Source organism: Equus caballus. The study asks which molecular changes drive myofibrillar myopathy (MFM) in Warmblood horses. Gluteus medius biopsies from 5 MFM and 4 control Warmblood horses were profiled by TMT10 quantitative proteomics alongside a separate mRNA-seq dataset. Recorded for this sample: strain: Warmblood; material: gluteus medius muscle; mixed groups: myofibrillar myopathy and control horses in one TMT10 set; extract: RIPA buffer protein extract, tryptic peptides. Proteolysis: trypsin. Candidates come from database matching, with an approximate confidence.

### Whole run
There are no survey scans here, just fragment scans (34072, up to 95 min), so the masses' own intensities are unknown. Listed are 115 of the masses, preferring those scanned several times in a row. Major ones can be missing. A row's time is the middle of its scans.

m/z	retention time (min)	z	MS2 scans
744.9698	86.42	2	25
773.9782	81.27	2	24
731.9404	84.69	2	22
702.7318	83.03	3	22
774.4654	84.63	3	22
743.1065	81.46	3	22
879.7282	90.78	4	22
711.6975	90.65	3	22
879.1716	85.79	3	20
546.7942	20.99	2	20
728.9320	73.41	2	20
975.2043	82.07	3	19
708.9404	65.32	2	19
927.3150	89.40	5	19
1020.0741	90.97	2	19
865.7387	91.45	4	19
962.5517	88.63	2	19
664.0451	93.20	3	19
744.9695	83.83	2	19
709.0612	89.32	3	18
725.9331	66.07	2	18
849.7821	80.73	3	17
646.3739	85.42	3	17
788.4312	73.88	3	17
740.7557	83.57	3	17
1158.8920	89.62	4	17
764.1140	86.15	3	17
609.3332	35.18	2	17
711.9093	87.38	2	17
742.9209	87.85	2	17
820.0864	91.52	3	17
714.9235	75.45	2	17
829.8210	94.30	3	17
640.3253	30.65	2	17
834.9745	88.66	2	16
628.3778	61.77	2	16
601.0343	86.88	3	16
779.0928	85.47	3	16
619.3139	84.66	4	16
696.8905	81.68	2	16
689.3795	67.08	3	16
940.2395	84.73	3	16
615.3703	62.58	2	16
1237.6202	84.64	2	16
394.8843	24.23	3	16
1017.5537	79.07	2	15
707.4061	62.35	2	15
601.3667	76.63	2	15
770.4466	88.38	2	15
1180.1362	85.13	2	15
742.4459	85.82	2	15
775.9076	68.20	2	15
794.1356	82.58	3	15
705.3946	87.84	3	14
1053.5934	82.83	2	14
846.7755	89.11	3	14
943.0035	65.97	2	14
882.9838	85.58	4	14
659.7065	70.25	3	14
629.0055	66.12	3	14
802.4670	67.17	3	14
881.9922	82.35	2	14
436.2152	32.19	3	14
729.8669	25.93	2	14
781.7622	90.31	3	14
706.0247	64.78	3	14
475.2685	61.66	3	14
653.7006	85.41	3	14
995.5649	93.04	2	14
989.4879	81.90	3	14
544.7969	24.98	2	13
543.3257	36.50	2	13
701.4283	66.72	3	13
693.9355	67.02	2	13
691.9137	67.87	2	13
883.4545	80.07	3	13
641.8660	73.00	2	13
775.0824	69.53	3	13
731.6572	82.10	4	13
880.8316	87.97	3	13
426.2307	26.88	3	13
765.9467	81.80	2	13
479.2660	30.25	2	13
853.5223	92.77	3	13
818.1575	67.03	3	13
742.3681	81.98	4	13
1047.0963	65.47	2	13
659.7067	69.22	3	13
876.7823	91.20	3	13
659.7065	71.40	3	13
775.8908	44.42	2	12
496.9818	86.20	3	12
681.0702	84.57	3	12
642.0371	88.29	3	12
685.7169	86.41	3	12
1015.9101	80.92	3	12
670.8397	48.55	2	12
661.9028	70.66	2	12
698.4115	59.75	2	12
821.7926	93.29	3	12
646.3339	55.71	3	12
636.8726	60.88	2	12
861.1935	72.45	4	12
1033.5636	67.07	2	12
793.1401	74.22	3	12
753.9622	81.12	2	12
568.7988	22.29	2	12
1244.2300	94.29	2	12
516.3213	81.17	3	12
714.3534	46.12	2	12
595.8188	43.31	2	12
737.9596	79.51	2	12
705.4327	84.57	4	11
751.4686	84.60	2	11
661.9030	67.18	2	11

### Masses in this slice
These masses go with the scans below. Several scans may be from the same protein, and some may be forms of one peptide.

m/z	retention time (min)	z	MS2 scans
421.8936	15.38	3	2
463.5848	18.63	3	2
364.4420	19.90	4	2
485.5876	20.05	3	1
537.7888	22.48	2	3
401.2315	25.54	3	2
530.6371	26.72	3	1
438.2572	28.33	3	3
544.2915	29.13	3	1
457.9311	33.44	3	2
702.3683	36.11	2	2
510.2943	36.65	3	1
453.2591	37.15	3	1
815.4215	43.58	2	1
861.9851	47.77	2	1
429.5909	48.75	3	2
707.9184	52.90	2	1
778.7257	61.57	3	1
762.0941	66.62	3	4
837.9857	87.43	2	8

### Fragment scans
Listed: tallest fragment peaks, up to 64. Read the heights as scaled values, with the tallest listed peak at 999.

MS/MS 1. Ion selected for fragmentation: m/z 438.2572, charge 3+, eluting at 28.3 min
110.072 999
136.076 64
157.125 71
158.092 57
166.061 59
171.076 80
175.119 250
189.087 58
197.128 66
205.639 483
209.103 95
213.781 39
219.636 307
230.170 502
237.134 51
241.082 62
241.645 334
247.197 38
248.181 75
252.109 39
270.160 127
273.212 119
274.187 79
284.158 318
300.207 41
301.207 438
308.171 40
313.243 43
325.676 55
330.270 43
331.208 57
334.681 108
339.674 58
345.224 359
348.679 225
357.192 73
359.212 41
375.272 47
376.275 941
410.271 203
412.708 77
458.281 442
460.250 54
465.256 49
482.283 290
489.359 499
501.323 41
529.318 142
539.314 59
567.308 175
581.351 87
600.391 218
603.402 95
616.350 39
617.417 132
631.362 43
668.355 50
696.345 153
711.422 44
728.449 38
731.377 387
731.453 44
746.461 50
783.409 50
Proposed peptide: (tmt)-AHEEQLK(tmt)
Est. probability: 0.99
Matched peaks:
- y1 +K(tmt), 376.275
- y2 +L, 489.359
- y3 +Q, 617.417
- y4 +E, 746.461
- b1 +(tmt)-A, 301.207
- b2++ +H, 219.636
- b3 +E, 567.308
- b3++, 284.158
- b4 +E, 696.345
- b4++, 348.679
- b5++ +Q, 412.708
- y3-NH3, 600.391
- y4-H2O, 728.449
- b4-H2O++, 339.674
- b6-H2O++, 460.250
- a1, 273.212
- a2, 410.271
- a3, 539.314
- a4, 668.355
- imm H, 110.072
- intact tag, 230.170

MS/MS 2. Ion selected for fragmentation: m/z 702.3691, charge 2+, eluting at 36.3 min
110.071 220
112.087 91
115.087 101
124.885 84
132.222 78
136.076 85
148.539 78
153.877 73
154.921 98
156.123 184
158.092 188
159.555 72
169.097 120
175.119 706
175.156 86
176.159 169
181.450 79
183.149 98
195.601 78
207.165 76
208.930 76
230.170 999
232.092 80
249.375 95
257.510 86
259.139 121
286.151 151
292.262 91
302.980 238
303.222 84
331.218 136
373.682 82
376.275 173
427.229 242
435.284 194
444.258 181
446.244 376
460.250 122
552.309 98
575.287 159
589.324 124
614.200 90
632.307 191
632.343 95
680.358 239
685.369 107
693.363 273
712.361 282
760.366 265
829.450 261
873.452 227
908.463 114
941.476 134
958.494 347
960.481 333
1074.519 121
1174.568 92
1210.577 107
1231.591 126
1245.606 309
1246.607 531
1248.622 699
Proposed peptide: (tmt)-TDEGQLSPATR
Est. probability: 0.99
Matched peaks:
- y1 +R, 175.119
- y4 +PAT, 444.258
- y8, 829.450
- y9 +E, 958.494
- b1 +(tmt)-T, 331.218
- b2 +D, 446.244
- b3 +E, 575.287
- b4 +G, 632.307
- b5 +Q, 760.366
- b6 +L, 873.452
- b7 +S, 960.481
- y1-NH3, 158.092
- y2-NH3, 259.139
- y4-NH3, 427.229
- y9-NH3, 941.476
- a1, 303.222
- prec-H2O++, 693.363
- imm R-NH3, 112.087
- intact tag, 230.170

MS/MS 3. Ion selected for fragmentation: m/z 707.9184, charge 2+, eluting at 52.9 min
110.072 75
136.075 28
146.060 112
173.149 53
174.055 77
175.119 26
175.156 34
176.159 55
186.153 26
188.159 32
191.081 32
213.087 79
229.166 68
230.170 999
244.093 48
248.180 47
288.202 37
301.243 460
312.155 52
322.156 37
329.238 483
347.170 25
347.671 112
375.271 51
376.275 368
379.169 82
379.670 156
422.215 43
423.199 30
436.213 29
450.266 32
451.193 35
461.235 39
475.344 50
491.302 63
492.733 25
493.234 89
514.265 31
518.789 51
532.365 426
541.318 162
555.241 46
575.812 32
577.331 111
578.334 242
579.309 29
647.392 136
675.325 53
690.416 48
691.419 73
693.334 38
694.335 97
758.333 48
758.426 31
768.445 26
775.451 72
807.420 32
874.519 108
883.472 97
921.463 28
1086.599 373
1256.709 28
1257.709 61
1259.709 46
Proposed peptide: (tmt)-VPDVQDGVK(tmt)
Est. probability: 0.99
Matched peaks:
- y1 +K(tmt), 376.275
- y2 +V, 475.344
- y3 +G, 532.365
- y4 +D, 647.392
- y5 +Q, 775.451
- y6 +V, 874.519
- y8 +PD, 1086.599
- b1 +(tmt)-V, 329.238
- b3 +PD, 541.318
- b5 +VQ, 768.445
- b6 +D, 883.472
- y5-NH3, 758.426
- a1, 301.243
- internal PD, 213.087
- internal QD, 244.093
- internal PDV, 312.155
- internal PDVQD, 555.241
- intact tag, 230.170

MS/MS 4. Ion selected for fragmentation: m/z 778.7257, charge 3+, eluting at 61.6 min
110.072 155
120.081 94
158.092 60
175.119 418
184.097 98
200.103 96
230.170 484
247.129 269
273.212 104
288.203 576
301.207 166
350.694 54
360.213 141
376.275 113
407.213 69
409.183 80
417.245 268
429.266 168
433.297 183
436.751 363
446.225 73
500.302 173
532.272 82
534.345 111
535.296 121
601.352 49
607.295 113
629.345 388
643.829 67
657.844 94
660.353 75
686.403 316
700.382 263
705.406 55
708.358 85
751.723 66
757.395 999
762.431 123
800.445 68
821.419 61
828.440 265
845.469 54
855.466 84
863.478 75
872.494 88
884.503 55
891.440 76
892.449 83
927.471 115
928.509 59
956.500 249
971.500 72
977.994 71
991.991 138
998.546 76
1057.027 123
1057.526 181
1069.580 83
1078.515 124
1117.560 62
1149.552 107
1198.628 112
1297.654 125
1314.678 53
Proposed peptide: (tmt)-AQAEAQQPM(ox)FDALRDELR
Est. probability: 0.99
Matched peaks:
- y1 +R, 175.119
- y2 +L, 288.203
- y3 +E, 417.245
- y4 +D, 532.272
- y7 +ALR, 872.494
- y7++, 436.751
- b1 +(tmt)-A, 301.207
- b2 +Q, 429.266
- b3 +A, 500.302
- b4 +E, 629.345
- b5 +A, 700.382
- b6 +Q, 828.440
- b7 +Q, 956.500
- y1-NH3, 158.092
- y7-NH3, 855.466
- y9-NH3, 1117.560
- y11-CH4SO, 1314.678
- a1, 273.212
- a4, 601.352
- a6, 800.445
- a7, 928.509
- prec-CH4SO+++, 757.395
- imm F, 120.081
- intact tag, 230.170

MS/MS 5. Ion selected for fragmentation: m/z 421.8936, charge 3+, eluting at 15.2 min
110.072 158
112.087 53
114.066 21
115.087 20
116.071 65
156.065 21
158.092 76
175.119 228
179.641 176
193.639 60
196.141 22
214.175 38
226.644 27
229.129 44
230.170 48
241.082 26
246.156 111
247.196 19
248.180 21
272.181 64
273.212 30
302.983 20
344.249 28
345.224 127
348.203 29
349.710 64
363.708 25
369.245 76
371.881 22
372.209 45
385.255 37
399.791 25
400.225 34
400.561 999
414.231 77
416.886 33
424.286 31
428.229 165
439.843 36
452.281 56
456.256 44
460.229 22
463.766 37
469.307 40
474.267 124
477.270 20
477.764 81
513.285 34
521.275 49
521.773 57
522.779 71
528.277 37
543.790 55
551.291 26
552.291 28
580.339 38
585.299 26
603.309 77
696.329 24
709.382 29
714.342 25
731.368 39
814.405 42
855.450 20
Proposed peptide: (tmt)-RM(ox)QEEVAR
Est. probability: 0.99
Matched peaks:
- y1 +R, 175.119
- y2 +A, 246.156
- y3 +V, 345.224
- y4 +E, 474.267
- y5 +E, 603.309
- y6 +Q, 731.368
- b1++ +(tmt)-R, 193.639
- b5++, 460.229
- y1-NH3, 158.092
- y2-NH3, 229.129
- y4-H2O, 456.256
- y5-H2O, 585.299
- y6-NH3, 714.342
- y7-CH4SO, 814.405
- b2-CH4SO, 469.307
- b5-CH4SO, 855.450
- prec-CH4SO+++, 400.561
- imm R-NH3, 112.087
- intact tag, 230.170

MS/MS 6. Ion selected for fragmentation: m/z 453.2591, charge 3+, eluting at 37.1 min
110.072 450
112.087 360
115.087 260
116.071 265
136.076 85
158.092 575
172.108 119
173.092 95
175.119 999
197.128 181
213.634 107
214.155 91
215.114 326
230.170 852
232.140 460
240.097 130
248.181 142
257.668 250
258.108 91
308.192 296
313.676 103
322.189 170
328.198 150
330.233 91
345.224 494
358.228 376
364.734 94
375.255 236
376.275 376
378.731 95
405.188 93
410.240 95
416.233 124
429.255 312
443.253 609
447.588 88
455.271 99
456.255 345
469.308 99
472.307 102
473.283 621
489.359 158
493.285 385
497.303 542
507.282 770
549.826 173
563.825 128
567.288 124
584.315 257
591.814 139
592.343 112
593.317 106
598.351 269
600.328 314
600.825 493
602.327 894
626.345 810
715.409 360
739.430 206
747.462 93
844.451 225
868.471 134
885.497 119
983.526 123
Proposed peptide: (tmt)-QRELEQLGR
Est. probability: 0.99
Matched peaks:
- y1 +R, 175.119
- y2 +G, 232.140
- y3 +L, 345.224
- y4 +Q, 473.283
- y5 +E, 602.327
- y6 +L, 715.409
- y7 +E, 844.451
- b1 +(tmt)-Q, 358.228
- b2++ +R, 257.668
- b3++ +E, 322.189
- b4++ +L, 378.731
- b5 +E, 885.497
- b5++, 443.253
- b6++ +Q, 507.282
- b7++ +L, 563.825
- y1-NH3, 158.092
- y2-NH3, 215.114
- y3-NH3, 328.198
- y4-H2O, 455.271
- y4-NH3, 456.255
- y5-H2O, 584.315
- y8-NH3, 983.526
- b2-NH3, 497.303
- b3-NH3, 626.345
- b3-NH3++, 313.676
- b4-NH3, 739.430
- b5-NH3, 868.471
- a1, 330.233
- prec-NH3+++, 447.588
- internal EQ-H2O, 240.097
- internal EQ, 258.108
- imm R-NH3, 112.087
- intact tag, 230.170

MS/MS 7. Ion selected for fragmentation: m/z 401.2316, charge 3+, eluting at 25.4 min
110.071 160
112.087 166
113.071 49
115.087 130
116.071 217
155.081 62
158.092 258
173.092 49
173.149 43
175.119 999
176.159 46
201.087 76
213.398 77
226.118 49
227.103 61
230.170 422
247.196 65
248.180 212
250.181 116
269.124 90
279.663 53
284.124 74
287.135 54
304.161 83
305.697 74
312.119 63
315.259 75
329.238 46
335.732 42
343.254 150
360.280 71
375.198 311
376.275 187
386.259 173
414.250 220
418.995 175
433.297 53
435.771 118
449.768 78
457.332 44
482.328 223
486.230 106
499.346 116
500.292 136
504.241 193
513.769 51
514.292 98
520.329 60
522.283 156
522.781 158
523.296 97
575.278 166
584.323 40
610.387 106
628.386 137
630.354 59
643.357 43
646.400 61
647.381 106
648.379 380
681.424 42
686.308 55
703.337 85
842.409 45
Proposed peptide: (tmt)-LRQAEAER
Est. probability: 0.99
Matched peaks:
- y1 +R, 175.119
- y2 +E, 304.161
- y3 +A, 375.198
- y4 +E, 504.241
- y5 +A, 575.278
- y6 +Q, 703.337
- b1 +(tmt)-L, 343.254
- b2++ +R, 250.181
- b5++ +QAE, 414.250
- b6++ +A, 449.768
- b7++ +E, 514.292
- y1-NH3, 158.092
- y2-NH3, 287.135
- y4-H2O, 486.230
- y6-NH3, 686.308
- y7-NH3, 842.409
- b2-NH3, 482.328
- b3-NH3, 610.387
- b3-NH3++, 305.697
- b4-NH3, 681.424
- a1, 315.259
- internal AE-CO, 173.092
- internal AE, 201.087
- imm R-NH3, 112.087
- intact tag, 230.170

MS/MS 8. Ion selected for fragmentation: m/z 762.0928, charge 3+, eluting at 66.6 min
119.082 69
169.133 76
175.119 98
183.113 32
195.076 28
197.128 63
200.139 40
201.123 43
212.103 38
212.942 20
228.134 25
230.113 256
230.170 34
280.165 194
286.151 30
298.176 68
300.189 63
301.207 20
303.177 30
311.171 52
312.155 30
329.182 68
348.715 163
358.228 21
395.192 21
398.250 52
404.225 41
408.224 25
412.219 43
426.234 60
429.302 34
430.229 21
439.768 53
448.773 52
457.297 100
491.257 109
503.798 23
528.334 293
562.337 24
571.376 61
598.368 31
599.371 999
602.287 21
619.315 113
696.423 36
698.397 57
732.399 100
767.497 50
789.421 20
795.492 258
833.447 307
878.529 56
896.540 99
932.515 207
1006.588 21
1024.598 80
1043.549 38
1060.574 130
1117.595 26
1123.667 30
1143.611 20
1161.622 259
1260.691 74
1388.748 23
Proposed peptide: (tmt)-AGVAAPVTQVTQVTLQSTQR
Est. probability: 0.99
Matched peaks:
- y1 +R, 175.119
- y2 +Q, 303.177
- y3 +T, 404.225
- y4 +S, 491.257
- y5 +Q, 619.315
- y6 +L, 732.399
- y7 +T, 833.447
- y8 +V, 932.515
- y9 +Q, 1060.574
- y10 +T, 1161.622
- y11 +V, 1260.691
- y12 +Q, 1388.748
- b1 +(tmt)-A, 301.207
- b2 +G, 358.228
- b3 +V, 457.297
- b4 +A, 528.334
- b5 +A, 599.371
- b6 +P, 696.423
- b7 +V, 795.492
- b8 +T, 896.540
- b9 +Q, 1024.598
- b10 +V, 1123.667
- y2-NH3, 286.151
- y5-NH3, 602.287
- y7-H2O++, 408.224
- y9-NH3, 1043.549
- y10-H2O, 1143.611
- b8-H2O, 878.529
- b9-H2O, 1006.588
- a3, 429.302
- a5, 571.376
- a7, 767.497
- internal PV-CO, 169.133
- internal VT-H2O, 183.113
- internal PV, 197.128
- internal QV-CO, 200.139
- internal VT, 201.123
- internal TQ-H2O, 212.103
- internal QV, 228.134
- internal TQ, 230.113
- internal PVT-H2O, 280.165
- internal PVT, 298.176
- internal VTQ-H2O, 311.171
- internal VTQ, 329.182
- internal PVTQ, 426.234
- internal TQVT, 430.229
- intact tag, 230.170

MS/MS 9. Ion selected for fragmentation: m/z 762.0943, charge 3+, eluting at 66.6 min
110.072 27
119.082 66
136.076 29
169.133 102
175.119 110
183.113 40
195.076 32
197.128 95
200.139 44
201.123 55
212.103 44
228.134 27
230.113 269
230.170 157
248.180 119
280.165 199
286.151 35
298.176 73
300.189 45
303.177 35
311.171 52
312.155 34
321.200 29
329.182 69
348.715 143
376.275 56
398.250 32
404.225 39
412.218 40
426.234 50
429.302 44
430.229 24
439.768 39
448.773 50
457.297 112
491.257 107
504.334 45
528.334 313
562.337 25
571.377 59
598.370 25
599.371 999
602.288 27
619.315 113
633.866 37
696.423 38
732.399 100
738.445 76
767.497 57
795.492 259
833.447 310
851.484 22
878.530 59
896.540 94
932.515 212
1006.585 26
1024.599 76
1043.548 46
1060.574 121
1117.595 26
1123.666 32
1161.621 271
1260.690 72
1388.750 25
The same precursor as scan 8 and at about the same time. Shared peaks include scan 8's y5, y6, y7, y8, y9, y10, y11 and y12.
Proposed peptide: (tmt)-AGVAAPVTQVTQVTLQSTQR
Est. probability: 0.99
Matched peaks:
- y1 +R, 175.119
- y2 +Q, 303.177
- y3 +T, 404.225
- y4 +S, 491.257
- y5 +Q, 619.315
- y6 +L, 732.399
- y7 +T, 833.447
- y8 +V, 932.515
- y9 +Q, 1060.574
- y10 +T, 1161.621
- y11 +V, 1260.690
- y12 +Q, 1388.750
- b3 +(tmt)-AGV, 457.297
- b4 +A, 528.334
- b5 +A, 599.371
- b6 +P, 696.423
- b7 +V, 795.492
- b8 +T, 896.540
- b9 +Q, 1024.599
- b10 +V, 1123.666
- y2-NH3, 286.151
- y5-NH3, 602.288
- y9-NH3, 1043.548
- b8-H2O, 878.530
- b9-H2O, 1006.585
- a3, 429.302
- a5, 571.377
- a7, 767.497
- internal PV-CO, 169.133
- internal VT-H2O, 183.113
- internal PV, 197.128
- internal QV-CO, 200.139
- internal VT, 201.123
- internal TQ-H2O, 212.103
- internal QV, 228.134
- internal TQ, 230.113
- internal PVT-H2O, 280.165
- internal PVT, 298.176
- internal VTQ-H2O, 311.171
- internal VTQ, 329.182
- internal PVTQ, 426.234
- internal TQVT, 430.229
- intact tag, 230.170

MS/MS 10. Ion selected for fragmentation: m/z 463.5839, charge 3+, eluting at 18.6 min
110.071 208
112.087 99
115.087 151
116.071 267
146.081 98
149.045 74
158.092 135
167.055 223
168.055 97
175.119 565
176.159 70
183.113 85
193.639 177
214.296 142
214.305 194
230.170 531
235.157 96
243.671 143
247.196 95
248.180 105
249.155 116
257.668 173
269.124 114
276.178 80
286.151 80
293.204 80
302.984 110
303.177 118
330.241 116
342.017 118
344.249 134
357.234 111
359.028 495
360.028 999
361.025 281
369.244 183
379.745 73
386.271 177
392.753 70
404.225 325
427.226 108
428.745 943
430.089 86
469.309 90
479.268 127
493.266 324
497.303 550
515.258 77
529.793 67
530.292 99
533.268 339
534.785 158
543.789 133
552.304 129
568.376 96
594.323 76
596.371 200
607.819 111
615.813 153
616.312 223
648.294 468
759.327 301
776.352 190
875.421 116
Proposed peptide: (tmt)-RQVQDETQR
Est. probability: 0.99
Matched peaks:
- y1 +R, 175.119
- y2 +Q, 303.177
- y3 +T, 404.225
- y4 +E, 533.268
- y5 +D, 648.294
- y6 +Q, 776.352
- y7 +V, 875.421
- b1 +(tmt)-R, 386.271
- b1++, 193.639
- b2++ +Q, 257.668
- b5++ +VQD, 428.745
- b6++ +E, 493.266
- b7++ +T, 543.789
- b8++ +Q, 607.819
- y1-NH3, 158.092
- y2-NH3, 286.151
- y4-H2O, 515.258
- y6-NH3, 759.327
- b2-NH3, 497.303
- b2-NH3++, 249.155
- b3-NH3, 596.371
- b7-H2O++, 534.785
- imm R-NH3, 112.087
- intact tag, 230.170

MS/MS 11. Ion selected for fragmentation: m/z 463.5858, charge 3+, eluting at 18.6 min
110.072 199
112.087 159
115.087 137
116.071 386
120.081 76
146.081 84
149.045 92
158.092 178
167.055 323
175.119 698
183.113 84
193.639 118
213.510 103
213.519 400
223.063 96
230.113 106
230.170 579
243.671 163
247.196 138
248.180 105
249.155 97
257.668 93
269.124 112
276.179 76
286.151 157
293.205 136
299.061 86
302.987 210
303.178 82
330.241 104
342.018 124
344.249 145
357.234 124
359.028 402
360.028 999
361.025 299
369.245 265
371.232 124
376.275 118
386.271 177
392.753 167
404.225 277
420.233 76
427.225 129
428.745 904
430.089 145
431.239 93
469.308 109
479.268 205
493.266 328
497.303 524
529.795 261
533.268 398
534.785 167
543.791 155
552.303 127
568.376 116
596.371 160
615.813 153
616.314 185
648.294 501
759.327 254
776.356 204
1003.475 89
Same precursor as scan 10 and at about the same time. Recurring here: scan 10's b6++, b7++, y1, y2, y3, y4, y5 and y6.
Proposed peptide: (tmt)-RQVQDETQR
Est. probability: 0.99
Matched peaks:
- y1 +R, 175.119
- y2 +Q, 303.178
- y3 +T, 404.225
- y4 +E, 533.268
- y5 +D, 648.294
- y6 +Q, 776.356
- y8 +QV, 1003.475
- b1 +(tmt)-R, 386.271
- b1++, 193.639
- b2++ +Q, 257.668
- b4++ +VQ, 371.232
- b5++ +D, 428.745
- b6++ +E, 493.266
- b7++ +T, 543.791
- y1-NH3, 158.092
- y2-NH3, 286.151
- y6-NH3, 759.327
- b2-NH3, 497.303
- b2-NH3++, 249.155
- b3-NH3, 596.371
- b5-NH3++, 420.233
- b7-H2O++, 534.785
- internal TQ, 230.113
- imm R-NH3, 112.087
- intact tag, 230.170

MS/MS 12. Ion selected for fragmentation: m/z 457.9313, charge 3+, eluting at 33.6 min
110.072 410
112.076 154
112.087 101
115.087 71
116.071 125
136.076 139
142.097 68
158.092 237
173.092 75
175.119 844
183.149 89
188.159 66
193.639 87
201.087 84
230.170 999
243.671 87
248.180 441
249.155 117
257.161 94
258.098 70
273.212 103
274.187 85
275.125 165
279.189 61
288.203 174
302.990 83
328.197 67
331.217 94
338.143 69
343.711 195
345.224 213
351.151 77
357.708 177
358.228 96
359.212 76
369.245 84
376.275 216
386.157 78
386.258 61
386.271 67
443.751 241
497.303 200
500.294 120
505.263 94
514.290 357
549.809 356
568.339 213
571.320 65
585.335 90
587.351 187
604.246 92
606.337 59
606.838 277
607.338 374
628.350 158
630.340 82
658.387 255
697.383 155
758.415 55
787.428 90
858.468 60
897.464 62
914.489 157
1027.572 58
Proposed peptide: (tmt)-RQAEAELAVR
Est. probability: 0.99
Matched peaks:
- y1 +R, 175.119
- y2 +V, 274.187
- y3 +A, 345.224
- y5 +EL, 587.351
- y6 +A, 658.387
- y7 +E, 787.428
- y8 +A, 858.468
- b1 +(tmt)-R, 386.271
- b1++, 193.639
- b4++ +QAE, 357.708
- b6 +AE, 914.489
- b7 +L, 1027.572
- b7++, 514.290
- b8++ +A, 549.809
- y1-NH3, 158.092
- y2-NH3, 257.161
- y3-NH3, 328.197
- b2-NH3, 497.303
- b2-NH3++, 249.155
- b3-NH3, 568.339
- b4-NH3, 697.383
- b6-NH3, 897.464
- imm R-NH3, 112.087
- intact tag, 230.170

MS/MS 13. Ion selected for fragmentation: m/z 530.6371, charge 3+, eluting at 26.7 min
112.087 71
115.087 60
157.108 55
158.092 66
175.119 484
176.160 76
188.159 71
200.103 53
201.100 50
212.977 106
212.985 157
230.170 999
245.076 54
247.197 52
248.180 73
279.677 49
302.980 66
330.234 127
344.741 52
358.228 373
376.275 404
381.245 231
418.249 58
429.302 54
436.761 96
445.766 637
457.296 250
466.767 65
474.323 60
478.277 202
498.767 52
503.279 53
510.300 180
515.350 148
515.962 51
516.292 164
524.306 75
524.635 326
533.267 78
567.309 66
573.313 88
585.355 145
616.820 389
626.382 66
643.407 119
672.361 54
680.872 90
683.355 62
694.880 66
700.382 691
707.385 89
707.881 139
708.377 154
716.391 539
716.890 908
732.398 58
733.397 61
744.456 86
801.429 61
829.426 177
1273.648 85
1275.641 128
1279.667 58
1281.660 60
Proposed peptide: (tmt)-QVQDETQRK(tmt)
Est. probability: 0.99
Matched peaks:
- y1 +K(tmt), 376.275
- y4++ +TQR, 381.245
- y5++ +E, 445.766
- y6++ +D, 503.279
- y7++ +Q, 567.309
- b1 +(tmt)-Q, 358.228
- b2 +V, 457.296
- b3 +Q, 585.355
- b4 +D, 700.382
- b5 +E, 829.426
- y2-NH3, 515.350
- y3-NH3, 643.407
- y4-NH3, 744.456
- y5-H2O++, 436.761
- b4-NH3, 683.355
- a1, 330.234
- a2, 429.302
- a5, 801.429
- prec-H2O+++, 524.635
- imm R-NH3, 112.087
- intact tag, 230.170

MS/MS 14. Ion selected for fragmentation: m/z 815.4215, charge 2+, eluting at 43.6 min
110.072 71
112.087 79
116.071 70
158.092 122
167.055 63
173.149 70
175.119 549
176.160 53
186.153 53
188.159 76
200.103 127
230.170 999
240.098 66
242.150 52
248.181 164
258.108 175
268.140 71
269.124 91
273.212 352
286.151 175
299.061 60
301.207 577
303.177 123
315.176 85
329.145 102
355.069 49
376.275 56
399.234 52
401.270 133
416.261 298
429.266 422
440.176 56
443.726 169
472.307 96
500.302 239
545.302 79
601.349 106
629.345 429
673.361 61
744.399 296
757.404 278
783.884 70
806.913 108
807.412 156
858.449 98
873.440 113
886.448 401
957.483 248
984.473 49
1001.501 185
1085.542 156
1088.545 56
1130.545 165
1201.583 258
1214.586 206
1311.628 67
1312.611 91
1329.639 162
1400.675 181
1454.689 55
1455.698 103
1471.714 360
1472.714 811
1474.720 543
Proposed peptide: (tmt)-AQAEQEAQELQR
Est. probability: 0.99
Matched peaks:
- y1 +R, 175.119
- y2 +Q, 303.177
- y3 +L, 416.261
- y4 +E, 545.302
- y5 +Q, 673.361
- y6 +A, 744.399
- y7 +E, 873.440
- y8 +Q, 1001.501
- y9 +E, 1130.545
- y10 +A, 1201.583
- y11 +Q, 1329.639
- b1 +(tmt)-A, 301.207
- b2 +Q, 429.266
- b3 +A, 500.302
- b4 +E, 629.345
- b5 +Q, 757.404
- b6 +E, 886.448
- b7 +A, 957.483
- b8 +Q, 1085.542
- b9 +E, 1214.586
- y1-NH3, 158.092
- y2-NH3, 286.151
- y3-NH3, 399.234
- y8-NH3, 984.473
- y11-H2O, 1311.628
- y11-NH3, 1312.611
- a1, 273.212
- a2, 401.270
- a3, 472.307
- a4, 601.349
- a6, 858.449
- prec-NH3++, 806.913
- internal QA, 200.103
- internal EQ-H2O, 240.098
- internal LQ, 242.150
- internal EQ, 258.108
- internal QAE, 329.145
- imm R-NH3, 112.087
- intact tag, 230.170
- prec-NH3++ M+1, 807.412

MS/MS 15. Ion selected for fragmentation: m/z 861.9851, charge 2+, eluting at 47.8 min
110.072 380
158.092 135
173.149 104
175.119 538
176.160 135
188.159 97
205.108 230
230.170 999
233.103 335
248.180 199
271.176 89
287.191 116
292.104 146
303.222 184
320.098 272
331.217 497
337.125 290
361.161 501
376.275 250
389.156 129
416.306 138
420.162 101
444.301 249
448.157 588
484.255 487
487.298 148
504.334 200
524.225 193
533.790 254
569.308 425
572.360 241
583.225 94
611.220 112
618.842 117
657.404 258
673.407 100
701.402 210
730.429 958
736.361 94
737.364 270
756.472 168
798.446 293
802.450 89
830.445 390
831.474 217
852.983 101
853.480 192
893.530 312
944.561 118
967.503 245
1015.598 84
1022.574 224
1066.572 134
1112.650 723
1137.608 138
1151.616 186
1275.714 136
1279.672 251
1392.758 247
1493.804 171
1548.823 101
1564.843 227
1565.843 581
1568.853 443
Proposed peptide: (tmt)-TLQEEHVAVAQLR
Est. probability: 0.99
Matched peaks:
- y1 +R, 175.119
- y4 +AQL, 487.298
- y6 +AV, 657.404
- y7 +V, 756.472
- y8 +H, 893.530
- y9 +E, 1022.574
- y10 +E, 1151.616
- y11 +Q, 1279.672
- y12 +L, 1392.758
- b1 +(tmt)-T, 331.217
- b2 +L, 444.301
- b3 +Q, 572.360
- b4 +E, 701.402
- b5 +E, 830.445
- b6 +H, 967.503
- b6++, 484.255
- b7 +V, 1066.572
- b7++, 533.790
- b8 +A, 1137.608
- b8++, 569.308
- b9++ +V, 618.842
- y1-NH3, 158.092
- y2-NH3, 271.176
- a1, 303.222
- a2, 416.306
- a4, 673.407
- a5, 802.450
- prec-H2O++, 852.983
- prec-NH3++, 853.480
- imm H, 110.072
- intact tag, 230.170

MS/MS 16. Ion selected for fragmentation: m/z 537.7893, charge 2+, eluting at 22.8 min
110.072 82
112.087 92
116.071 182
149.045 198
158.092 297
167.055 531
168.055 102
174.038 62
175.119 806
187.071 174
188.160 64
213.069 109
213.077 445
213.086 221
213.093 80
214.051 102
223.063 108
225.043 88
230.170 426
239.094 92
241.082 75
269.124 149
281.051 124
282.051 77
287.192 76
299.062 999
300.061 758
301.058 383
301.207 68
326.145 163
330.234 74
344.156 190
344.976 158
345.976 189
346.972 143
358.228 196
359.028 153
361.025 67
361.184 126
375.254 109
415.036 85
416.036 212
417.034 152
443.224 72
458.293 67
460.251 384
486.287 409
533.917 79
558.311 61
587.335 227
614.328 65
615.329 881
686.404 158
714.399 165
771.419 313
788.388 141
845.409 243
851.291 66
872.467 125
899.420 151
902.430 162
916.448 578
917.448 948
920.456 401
Proposed peptide: (tmt)-GAQEVGER
Est. probability: 0.99
Matched peaks:
- y1 +R, 175.119
- y3 +GE, 361.184
- y4 +V, 460.251
- y7 +AQE, 788.388
- b1 +(tmt)-G, 287.192
- b2 +A, 358.228
- b3 +Q, 486.287
- b4 +E, 615.329
- b5 +V, 714.399
- b6 +G, 771.419
- y1-NH3, 158.092
- y3-NH3, 344.156
- y4-NH3, 443.224
- a2, 330.234
- a3, 458.293
- a4, 587.335
- a5, 686.404
- imm R-NH3, 112.087
- intact tag, 230.170

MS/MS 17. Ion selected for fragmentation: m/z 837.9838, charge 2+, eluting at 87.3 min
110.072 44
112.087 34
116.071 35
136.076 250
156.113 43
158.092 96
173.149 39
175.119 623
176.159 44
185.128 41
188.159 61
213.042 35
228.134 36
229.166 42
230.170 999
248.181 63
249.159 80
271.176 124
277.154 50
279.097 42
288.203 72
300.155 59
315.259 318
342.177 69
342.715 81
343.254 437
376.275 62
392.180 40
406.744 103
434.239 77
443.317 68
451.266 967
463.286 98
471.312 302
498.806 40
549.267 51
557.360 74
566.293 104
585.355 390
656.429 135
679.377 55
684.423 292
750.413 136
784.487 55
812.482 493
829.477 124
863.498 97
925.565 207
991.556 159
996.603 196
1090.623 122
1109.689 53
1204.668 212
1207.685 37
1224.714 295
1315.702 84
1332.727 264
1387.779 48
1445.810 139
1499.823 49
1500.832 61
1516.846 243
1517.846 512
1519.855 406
Proposed peptide: (tmt)-LQNVQIALDYLR
Est. probability: 0.99
Matched peaks:
- y1 +R, 175.119
- y2 +L, 288.203
- y3 +Y, 451.266
- y4 +D, 566.293
- y5 +L, 679.377
- y6 +A, 750.413
- y7 +I, 863.498
- y8 +Q, 991.556
- y9 +V, 1090.623
- y10 +N, 1204.668
- y11 +Q, 1332.727
- b1 +(tmt)-L, 343.254
- b2 +Q, 471.312
- b3 +N, 585.355
- b4 +V, 684.423
- b5 +Q, 812.482
- b6 +I, 925.565
- b7 +A, 996.603
- b8 +L, 1109.689
- b9 +D, 1224.714
- b10 +Y, 1387.779
- y1-NH3, 158.092
- y2-NH3, 271.176
- y3-NH3, 434.239
- y4-NH3, 549.267
- y11-NH3, 1315.702
- b9-NH3, 1207.685
- a1, 315.259
- a2, 443.317
- a3, 557.360
- a4, 656.429
- a5, 784.487
- prec-NH3++, 829.477
- internal IA, 185.128
- internal VQ, 228.134
- internal YL-CO, 249.159
- internal YL, 277.154
- internal DY, 279.097
- internal ALD, 300.155
- internal QNV, 342.177
- internal LDY, 392.180
- imm R-NH3, 112.087
- imm Y, 136.076
- intact tag, 230.170

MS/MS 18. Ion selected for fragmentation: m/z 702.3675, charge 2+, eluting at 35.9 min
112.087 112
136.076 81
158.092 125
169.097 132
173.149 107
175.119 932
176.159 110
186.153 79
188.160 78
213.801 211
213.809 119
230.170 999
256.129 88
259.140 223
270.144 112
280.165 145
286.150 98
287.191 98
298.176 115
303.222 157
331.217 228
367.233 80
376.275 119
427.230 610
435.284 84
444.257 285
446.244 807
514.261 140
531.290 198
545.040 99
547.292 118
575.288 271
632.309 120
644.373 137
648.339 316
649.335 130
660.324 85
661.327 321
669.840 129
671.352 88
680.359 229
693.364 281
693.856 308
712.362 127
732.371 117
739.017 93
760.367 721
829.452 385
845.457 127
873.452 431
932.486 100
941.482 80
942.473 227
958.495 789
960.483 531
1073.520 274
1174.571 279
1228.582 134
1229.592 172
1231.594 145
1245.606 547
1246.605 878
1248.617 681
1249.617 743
The same precursor as scan 2 and at about the same time. The peaks in common include that scan's b4, b5, b6, b7, y1, y4, y8 and y9.
Proposed peptide: (tmt)-TDEGQLSPATR
Est. probability: 0.99
Matched peaks:
- y1 +R, 175.119
- y4 +PAT, 444.257
- y5 +S, 531.290
- y6 +L, 644.373
- y8 +GQ, 829.452
- y9 +E, 958.495
- y10 +D, 1073.520
- b1 +(tmt)-T, 331.217
- b2 +D, 446.244
- b3 +E, 575.288
- b4 +G, 632.309
- b5 +Q, 760.367
- b6 +L, 873.452
- b7 +S, 960.483
- y1-NH3, 158.092
- y2-NH3, 259.140
- y4-NH3, 427.230
- y5-NH3, 514.261
- b7-H2O, 942.473
- a1, 303.222
- a3, 547.292
- a5, 732.371
- a6, 845.457
- a7, 932.486
- prec-H2O++, 693.364
- prec-NH3++, 693.856
- internal PA, 169.097
- internal SPA, 256.129
- internal PAT, 270.144
- internal LSP-H2O, 280.165
- internal LSP, 298.176
- imm R-NH3, 112.087
- intact tag, 230.170

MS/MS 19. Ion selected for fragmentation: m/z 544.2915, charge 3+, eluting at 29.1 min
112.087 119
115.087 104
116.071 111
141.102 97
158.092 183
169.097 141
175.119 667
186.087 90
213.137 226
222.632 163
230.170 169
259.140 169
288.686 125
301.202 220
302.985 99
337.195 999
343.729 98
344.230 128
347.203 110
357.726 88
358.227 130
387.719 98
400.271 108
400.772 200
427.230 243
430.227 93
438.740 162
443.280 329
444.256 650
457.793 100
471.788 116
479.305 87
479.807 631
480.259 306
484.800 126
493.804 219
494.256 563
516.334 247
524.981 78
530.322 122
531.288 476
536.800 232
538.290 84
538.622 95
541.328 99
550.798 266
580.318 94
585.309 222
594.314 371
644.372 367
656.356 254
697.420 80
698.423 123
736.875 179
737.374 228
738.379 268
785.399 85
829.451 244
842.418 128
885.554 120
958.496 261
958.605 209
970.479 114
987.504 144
Compared with scan 2, the neutral mass is about 227.13 Da heavier. Recurring here: scan 2's y1, y4, y8 and y9. Moved by the same mass: scan 2's b5 to 987.504 (b7 here).
Proposed peptide: (tmt)-ARTDEGQLSPATR
Est. probability: 0.99
Matched peaks:
- y1 +R, 175.119
- y3 +AT, 347.203
- y4 +P, 444.256
- y4++, 222.632
- y5 +S, 531.288
- y6 +L, 644.372
- y8 +GQ, 829.451
- y9 +E, 958.496
- b4++, 337.195
- b6++ +EG, 430.227
- b7 +Q, 987.504
- b7++, 494.256
- b8++ +L, 550.798
- b9++ +S, 594.314
- y1-NH3, 158.092
- y2-NH3, 259.140
- y4-NH3, 427.230
- b3-NH3, 541.328
- b4-NH3, 656.356
- b5-NH3, 785.399
- b6-NH3, 842.418
- b7-NH3, 970.479
- b9-H2O++, 585.309
- prec-H2O+++, 538.290
- prec-NH3+++, 538.622
- internal PA-CO, 141.102
- internal PA, 169.097
- internal GQ, 186.087
- imm R-NH3, 112.087
- intact tag, 230.170

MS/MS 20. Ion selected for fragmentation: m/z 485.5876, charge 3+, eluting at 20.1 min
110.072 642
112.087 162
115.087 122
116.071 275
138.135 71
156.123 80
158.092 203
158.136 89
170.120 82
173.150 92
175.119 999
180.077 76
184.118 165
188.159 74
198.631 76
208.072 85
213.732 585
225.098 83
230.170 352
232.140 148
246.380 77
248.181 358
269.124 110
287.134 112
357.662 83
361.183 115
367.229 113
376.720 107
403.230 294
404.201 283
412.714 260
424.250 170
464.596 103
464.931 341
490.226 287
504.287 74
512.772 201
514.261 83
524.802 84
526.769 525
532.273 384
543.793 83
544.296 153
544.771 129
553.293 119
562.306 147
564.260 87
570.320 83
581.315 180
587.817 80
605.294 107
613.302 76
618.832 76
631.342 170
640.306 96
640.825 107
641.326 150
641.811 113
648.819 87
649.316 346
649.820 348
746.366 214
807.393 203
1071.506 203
Proposed peptide: (tmt)-HGERDVEVER
Est. probability: 0.99
Matched peaks:
- y1 +R, 175.119
- y3 +VE, 403.230
- y4 +E, 532.273
- y5 +V, 631.342
- y6 +D, 746.366
- y9++ +GER, 544.771
- b1 +(tmt)-H, 367.229
- b1++, 184.118
- b2 +G, 424.250
- b3 +E, 553.293
- b5++ +RD, 412.714
- b7++ +VE, 526.769
- b9++ +VE, 640.825
- y1-NH3, 158.092
- y2-NH3, 287.134
- y4-H2O, 514.261
- y9-NH3, 1071.506
- b5-NH3, 807.393
- b5-NH3++, 404.201
- imm H, 110.072
- imm R-NH3, 112.087
- intact tag, 230.170
- b9++ M+1, 641.326

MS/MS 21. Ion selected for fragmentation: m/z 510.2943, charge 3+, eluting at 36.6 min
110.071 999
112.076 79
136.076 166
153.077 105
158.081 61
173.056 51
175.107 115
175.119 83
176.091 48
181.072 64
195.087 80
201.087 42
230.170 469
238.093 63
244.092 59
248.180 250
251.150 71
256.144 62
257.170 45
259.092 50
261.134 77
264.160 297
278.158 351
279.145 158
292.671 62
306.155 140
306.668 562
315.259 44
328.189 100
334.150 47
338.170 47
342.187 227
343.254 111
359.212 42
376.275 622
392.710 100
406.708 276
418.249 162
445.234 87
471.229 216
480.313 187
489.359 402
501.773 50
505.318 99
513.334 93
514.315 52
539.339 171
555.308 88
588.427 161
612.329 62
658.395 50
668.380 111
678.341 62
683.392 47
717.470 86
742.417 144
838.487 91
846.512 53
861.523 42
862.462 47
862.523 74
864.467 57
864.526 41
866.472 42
Proposed peptide: (tmt)-STHGAEEVLK(tmt)
Est. probability: 0.99
Matched peaks:
- y1 +K(tmt), 376.275
- y2 +L, 489.359
- y3 +V, 588.427
- y4 +E, 717.470
- y5 +E, 846.512
- b2 +(tmt)-ST, 418.249
- b3 +H, 555.308
- b3++, 278.158
- b4 +G, 612.329
- b4++, 306.668
- b5++ +A, 342.187
- b6++ +E, 406.708
- b7++ +E, 471.229
- internal HG, 195.087
- internal AE, 201.087
- internal EE, 259.092
- imm H, 110.071
- intact tag, 230.170

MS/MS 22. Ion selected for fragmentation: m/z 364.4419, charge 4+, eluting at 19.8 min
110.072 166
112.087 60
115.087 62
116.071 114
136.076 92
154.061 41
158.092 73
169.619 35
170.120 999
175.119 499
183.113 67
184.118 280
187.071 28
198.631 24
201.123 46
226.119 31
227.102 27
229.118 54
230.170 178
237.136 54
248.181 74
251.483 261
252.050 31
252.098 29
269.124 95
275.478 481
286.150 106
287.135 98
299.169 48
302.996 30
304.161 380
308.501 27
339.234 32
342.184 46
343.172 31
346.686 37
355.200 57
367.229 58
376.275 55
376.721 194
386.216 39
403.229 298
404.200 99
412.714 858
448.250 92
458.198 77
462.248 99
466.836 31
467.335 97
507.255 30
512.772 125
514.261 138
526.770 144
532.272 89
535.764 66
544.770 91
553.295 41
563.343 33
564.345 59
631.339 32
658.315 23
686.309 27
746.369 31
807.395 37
Same neutral mass as scan 20, at another charge and at about the same time. Shared peaks include scan 20's b5++, b7++, y1, y3, y4, y5, y6 and y9++.
Proposed peptide: (tmt)-HGERDVEVER
Est. probability: 0.99
Matched peaks:
- y1 +R, 175.119
- y2 +E, 304.161
- y3 +V, 403.229
- y4 +E, 532.272
- y5 +V, 631.339
- y6 +D, 746.369
- y9++ +GER, 544.770
- b1 +(tmt)-H, 367.229
- b1++, 184.118
- b3 +GE, 553.295
- b4++ +R, 355.200
- b4+++, 237.136
- b5++ +D, 412.714
- b5+++, 275.478
- b6++ +V, 462.248
- b6+++, 308.501
- b7++ +E, 526.770
- y1-NH3, 158.092
- y2-H2O, 286.150
- y2-NH3, 287.135
- y4-H2O, 514.261
- y8-H2O++, 507.255
- y9-H2O++, 535.764
- b4-NH3++, 346.686
- b5-NH3, 807.395
- b5-NH3++, 404.200
- a1, 339.234
- internal GE, 187.071
- internal VE-CO, 201.123
- internal VE, 229.118
- internal GER, 343.172
- internal GERD, 458.198
- imm H, 110.072
- imm R-NH3, 112.087
- intact tag, 230.170

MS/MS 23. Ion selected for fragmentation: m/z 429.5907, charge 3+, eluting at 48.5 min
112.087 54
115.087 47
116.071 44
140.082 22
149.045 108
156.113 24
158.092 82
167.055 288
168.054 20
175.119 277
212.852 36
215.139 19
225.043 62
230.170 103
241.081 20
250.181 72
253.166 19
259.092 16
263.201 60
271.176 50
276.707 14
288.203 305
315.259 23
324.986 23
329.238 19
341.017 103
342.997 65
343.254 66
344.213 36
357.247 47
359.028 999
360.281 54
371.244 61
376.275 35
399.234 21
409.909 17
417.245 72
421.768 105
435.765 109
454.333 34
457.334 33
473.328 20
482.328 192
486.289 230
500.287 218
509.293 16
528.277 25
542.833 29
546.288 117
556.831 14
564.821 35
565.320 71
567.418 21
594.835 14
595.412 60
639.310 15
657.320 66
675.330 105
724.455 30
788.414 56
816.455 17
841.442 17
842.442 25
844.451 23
Proposed peptide: (tmt)-LRIEEEIR
Est. probability: 0.99
Matched peaks:
- y1 +R, 175.119
- y2 +I, 288.203
- y3 +E, 417.245
- y4 +E, 546.288
- y5 +E, 675.330
- y6 +I, 788.414
- b1 +(tmt)-L, 343.254
- b2++ +R, 250.181
- b4++ +IE, 371.244
- b5++ +E, 435.765
- b6++ +E, 500.287
- b7++ +I, 556.831
- y1-NH3, 158.092
- y2-NH3, 271.176
- y3-H2O, 399.234
- y4-H2O, 528.277
- y5-H2O, 657.320
- b2-NH3, 482.328
- b3-NH3, 595.412
- b4-NH3, 724.455
- a1, 315.259
- imm R-NH3, 112.087
- intact tag, 230.170

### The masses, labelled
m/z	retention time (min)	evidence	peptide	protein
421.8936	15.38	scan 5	(tmt)-RM(ox)QEEVAR	PLEC
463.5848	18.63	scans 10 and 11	(tmt)-RQVQDETQR	PLEC
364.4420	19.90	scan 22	(tmt)-HGERDVEVER	PLEC
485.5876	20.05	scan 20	(tmt)-HGERDVEVER	PLEC
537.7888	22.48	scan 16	(tmt)-GAQEVGER	PLEC
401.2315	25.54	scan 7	(tmt)-LRQAEAER	PLEC
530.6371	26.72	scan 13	(tmt)-QVQDETQRK(tmt)	PLEC
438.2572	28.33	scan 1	(tmt)-AHEEQLK(tmt)	PLEC
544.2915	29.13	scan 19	(tmt)-ARTDEGQLSPATR	PLEC
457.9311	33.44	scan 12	(tmt)-RQAEAELAVR	PLEC
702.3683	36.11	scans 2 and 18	(tmt)-TDEGQLSPATR	PLEC
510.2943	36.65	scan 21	(tmt)-STHGAEEVLK(tmt)	PLEC
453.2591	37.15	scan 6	(tmt)-QRELEQLGR	PLEC
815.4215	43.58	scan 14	(tmt)-AQAEQEAQELQR	PLEC
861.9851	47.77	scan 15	(tmt)-TLQEEHVAVAQLR	PLEC
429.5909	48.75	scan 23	(tmt)-LRIEEEIR	PLEC
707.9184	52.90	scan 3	(tmt)-VPDVQDGVK(tmt)	PLEC
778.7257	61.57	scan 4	(tmt)-AQAEAQQPM(ox)FDALRDELR	PLEC
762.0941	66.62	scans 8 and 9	(tmt)-AGVAAPVTQVTQVTLQSTQR	PLEC
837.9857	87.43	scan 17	(tmt)-LQNVQIALDYLR	PLEC

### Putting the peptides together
- Scans 1, 2, 3, 4, 5, 6, 7, 8, 9, 10, 11, 12, 13, 14, 15, 16, 17, 18, 19, 20, 21, 22 and 23: 19 peptides of Plectin (PLEC, A0A9L0RSR0). These scans cover residues 330-341, 495-503, 724-743, 805-817, 1327-1343, 1367-1392, 1397-1406, 1429-1437, 1614-1633, 1678-1685, 1731-1750, 1782-1789 and 1825-1837 of its 4777 residues.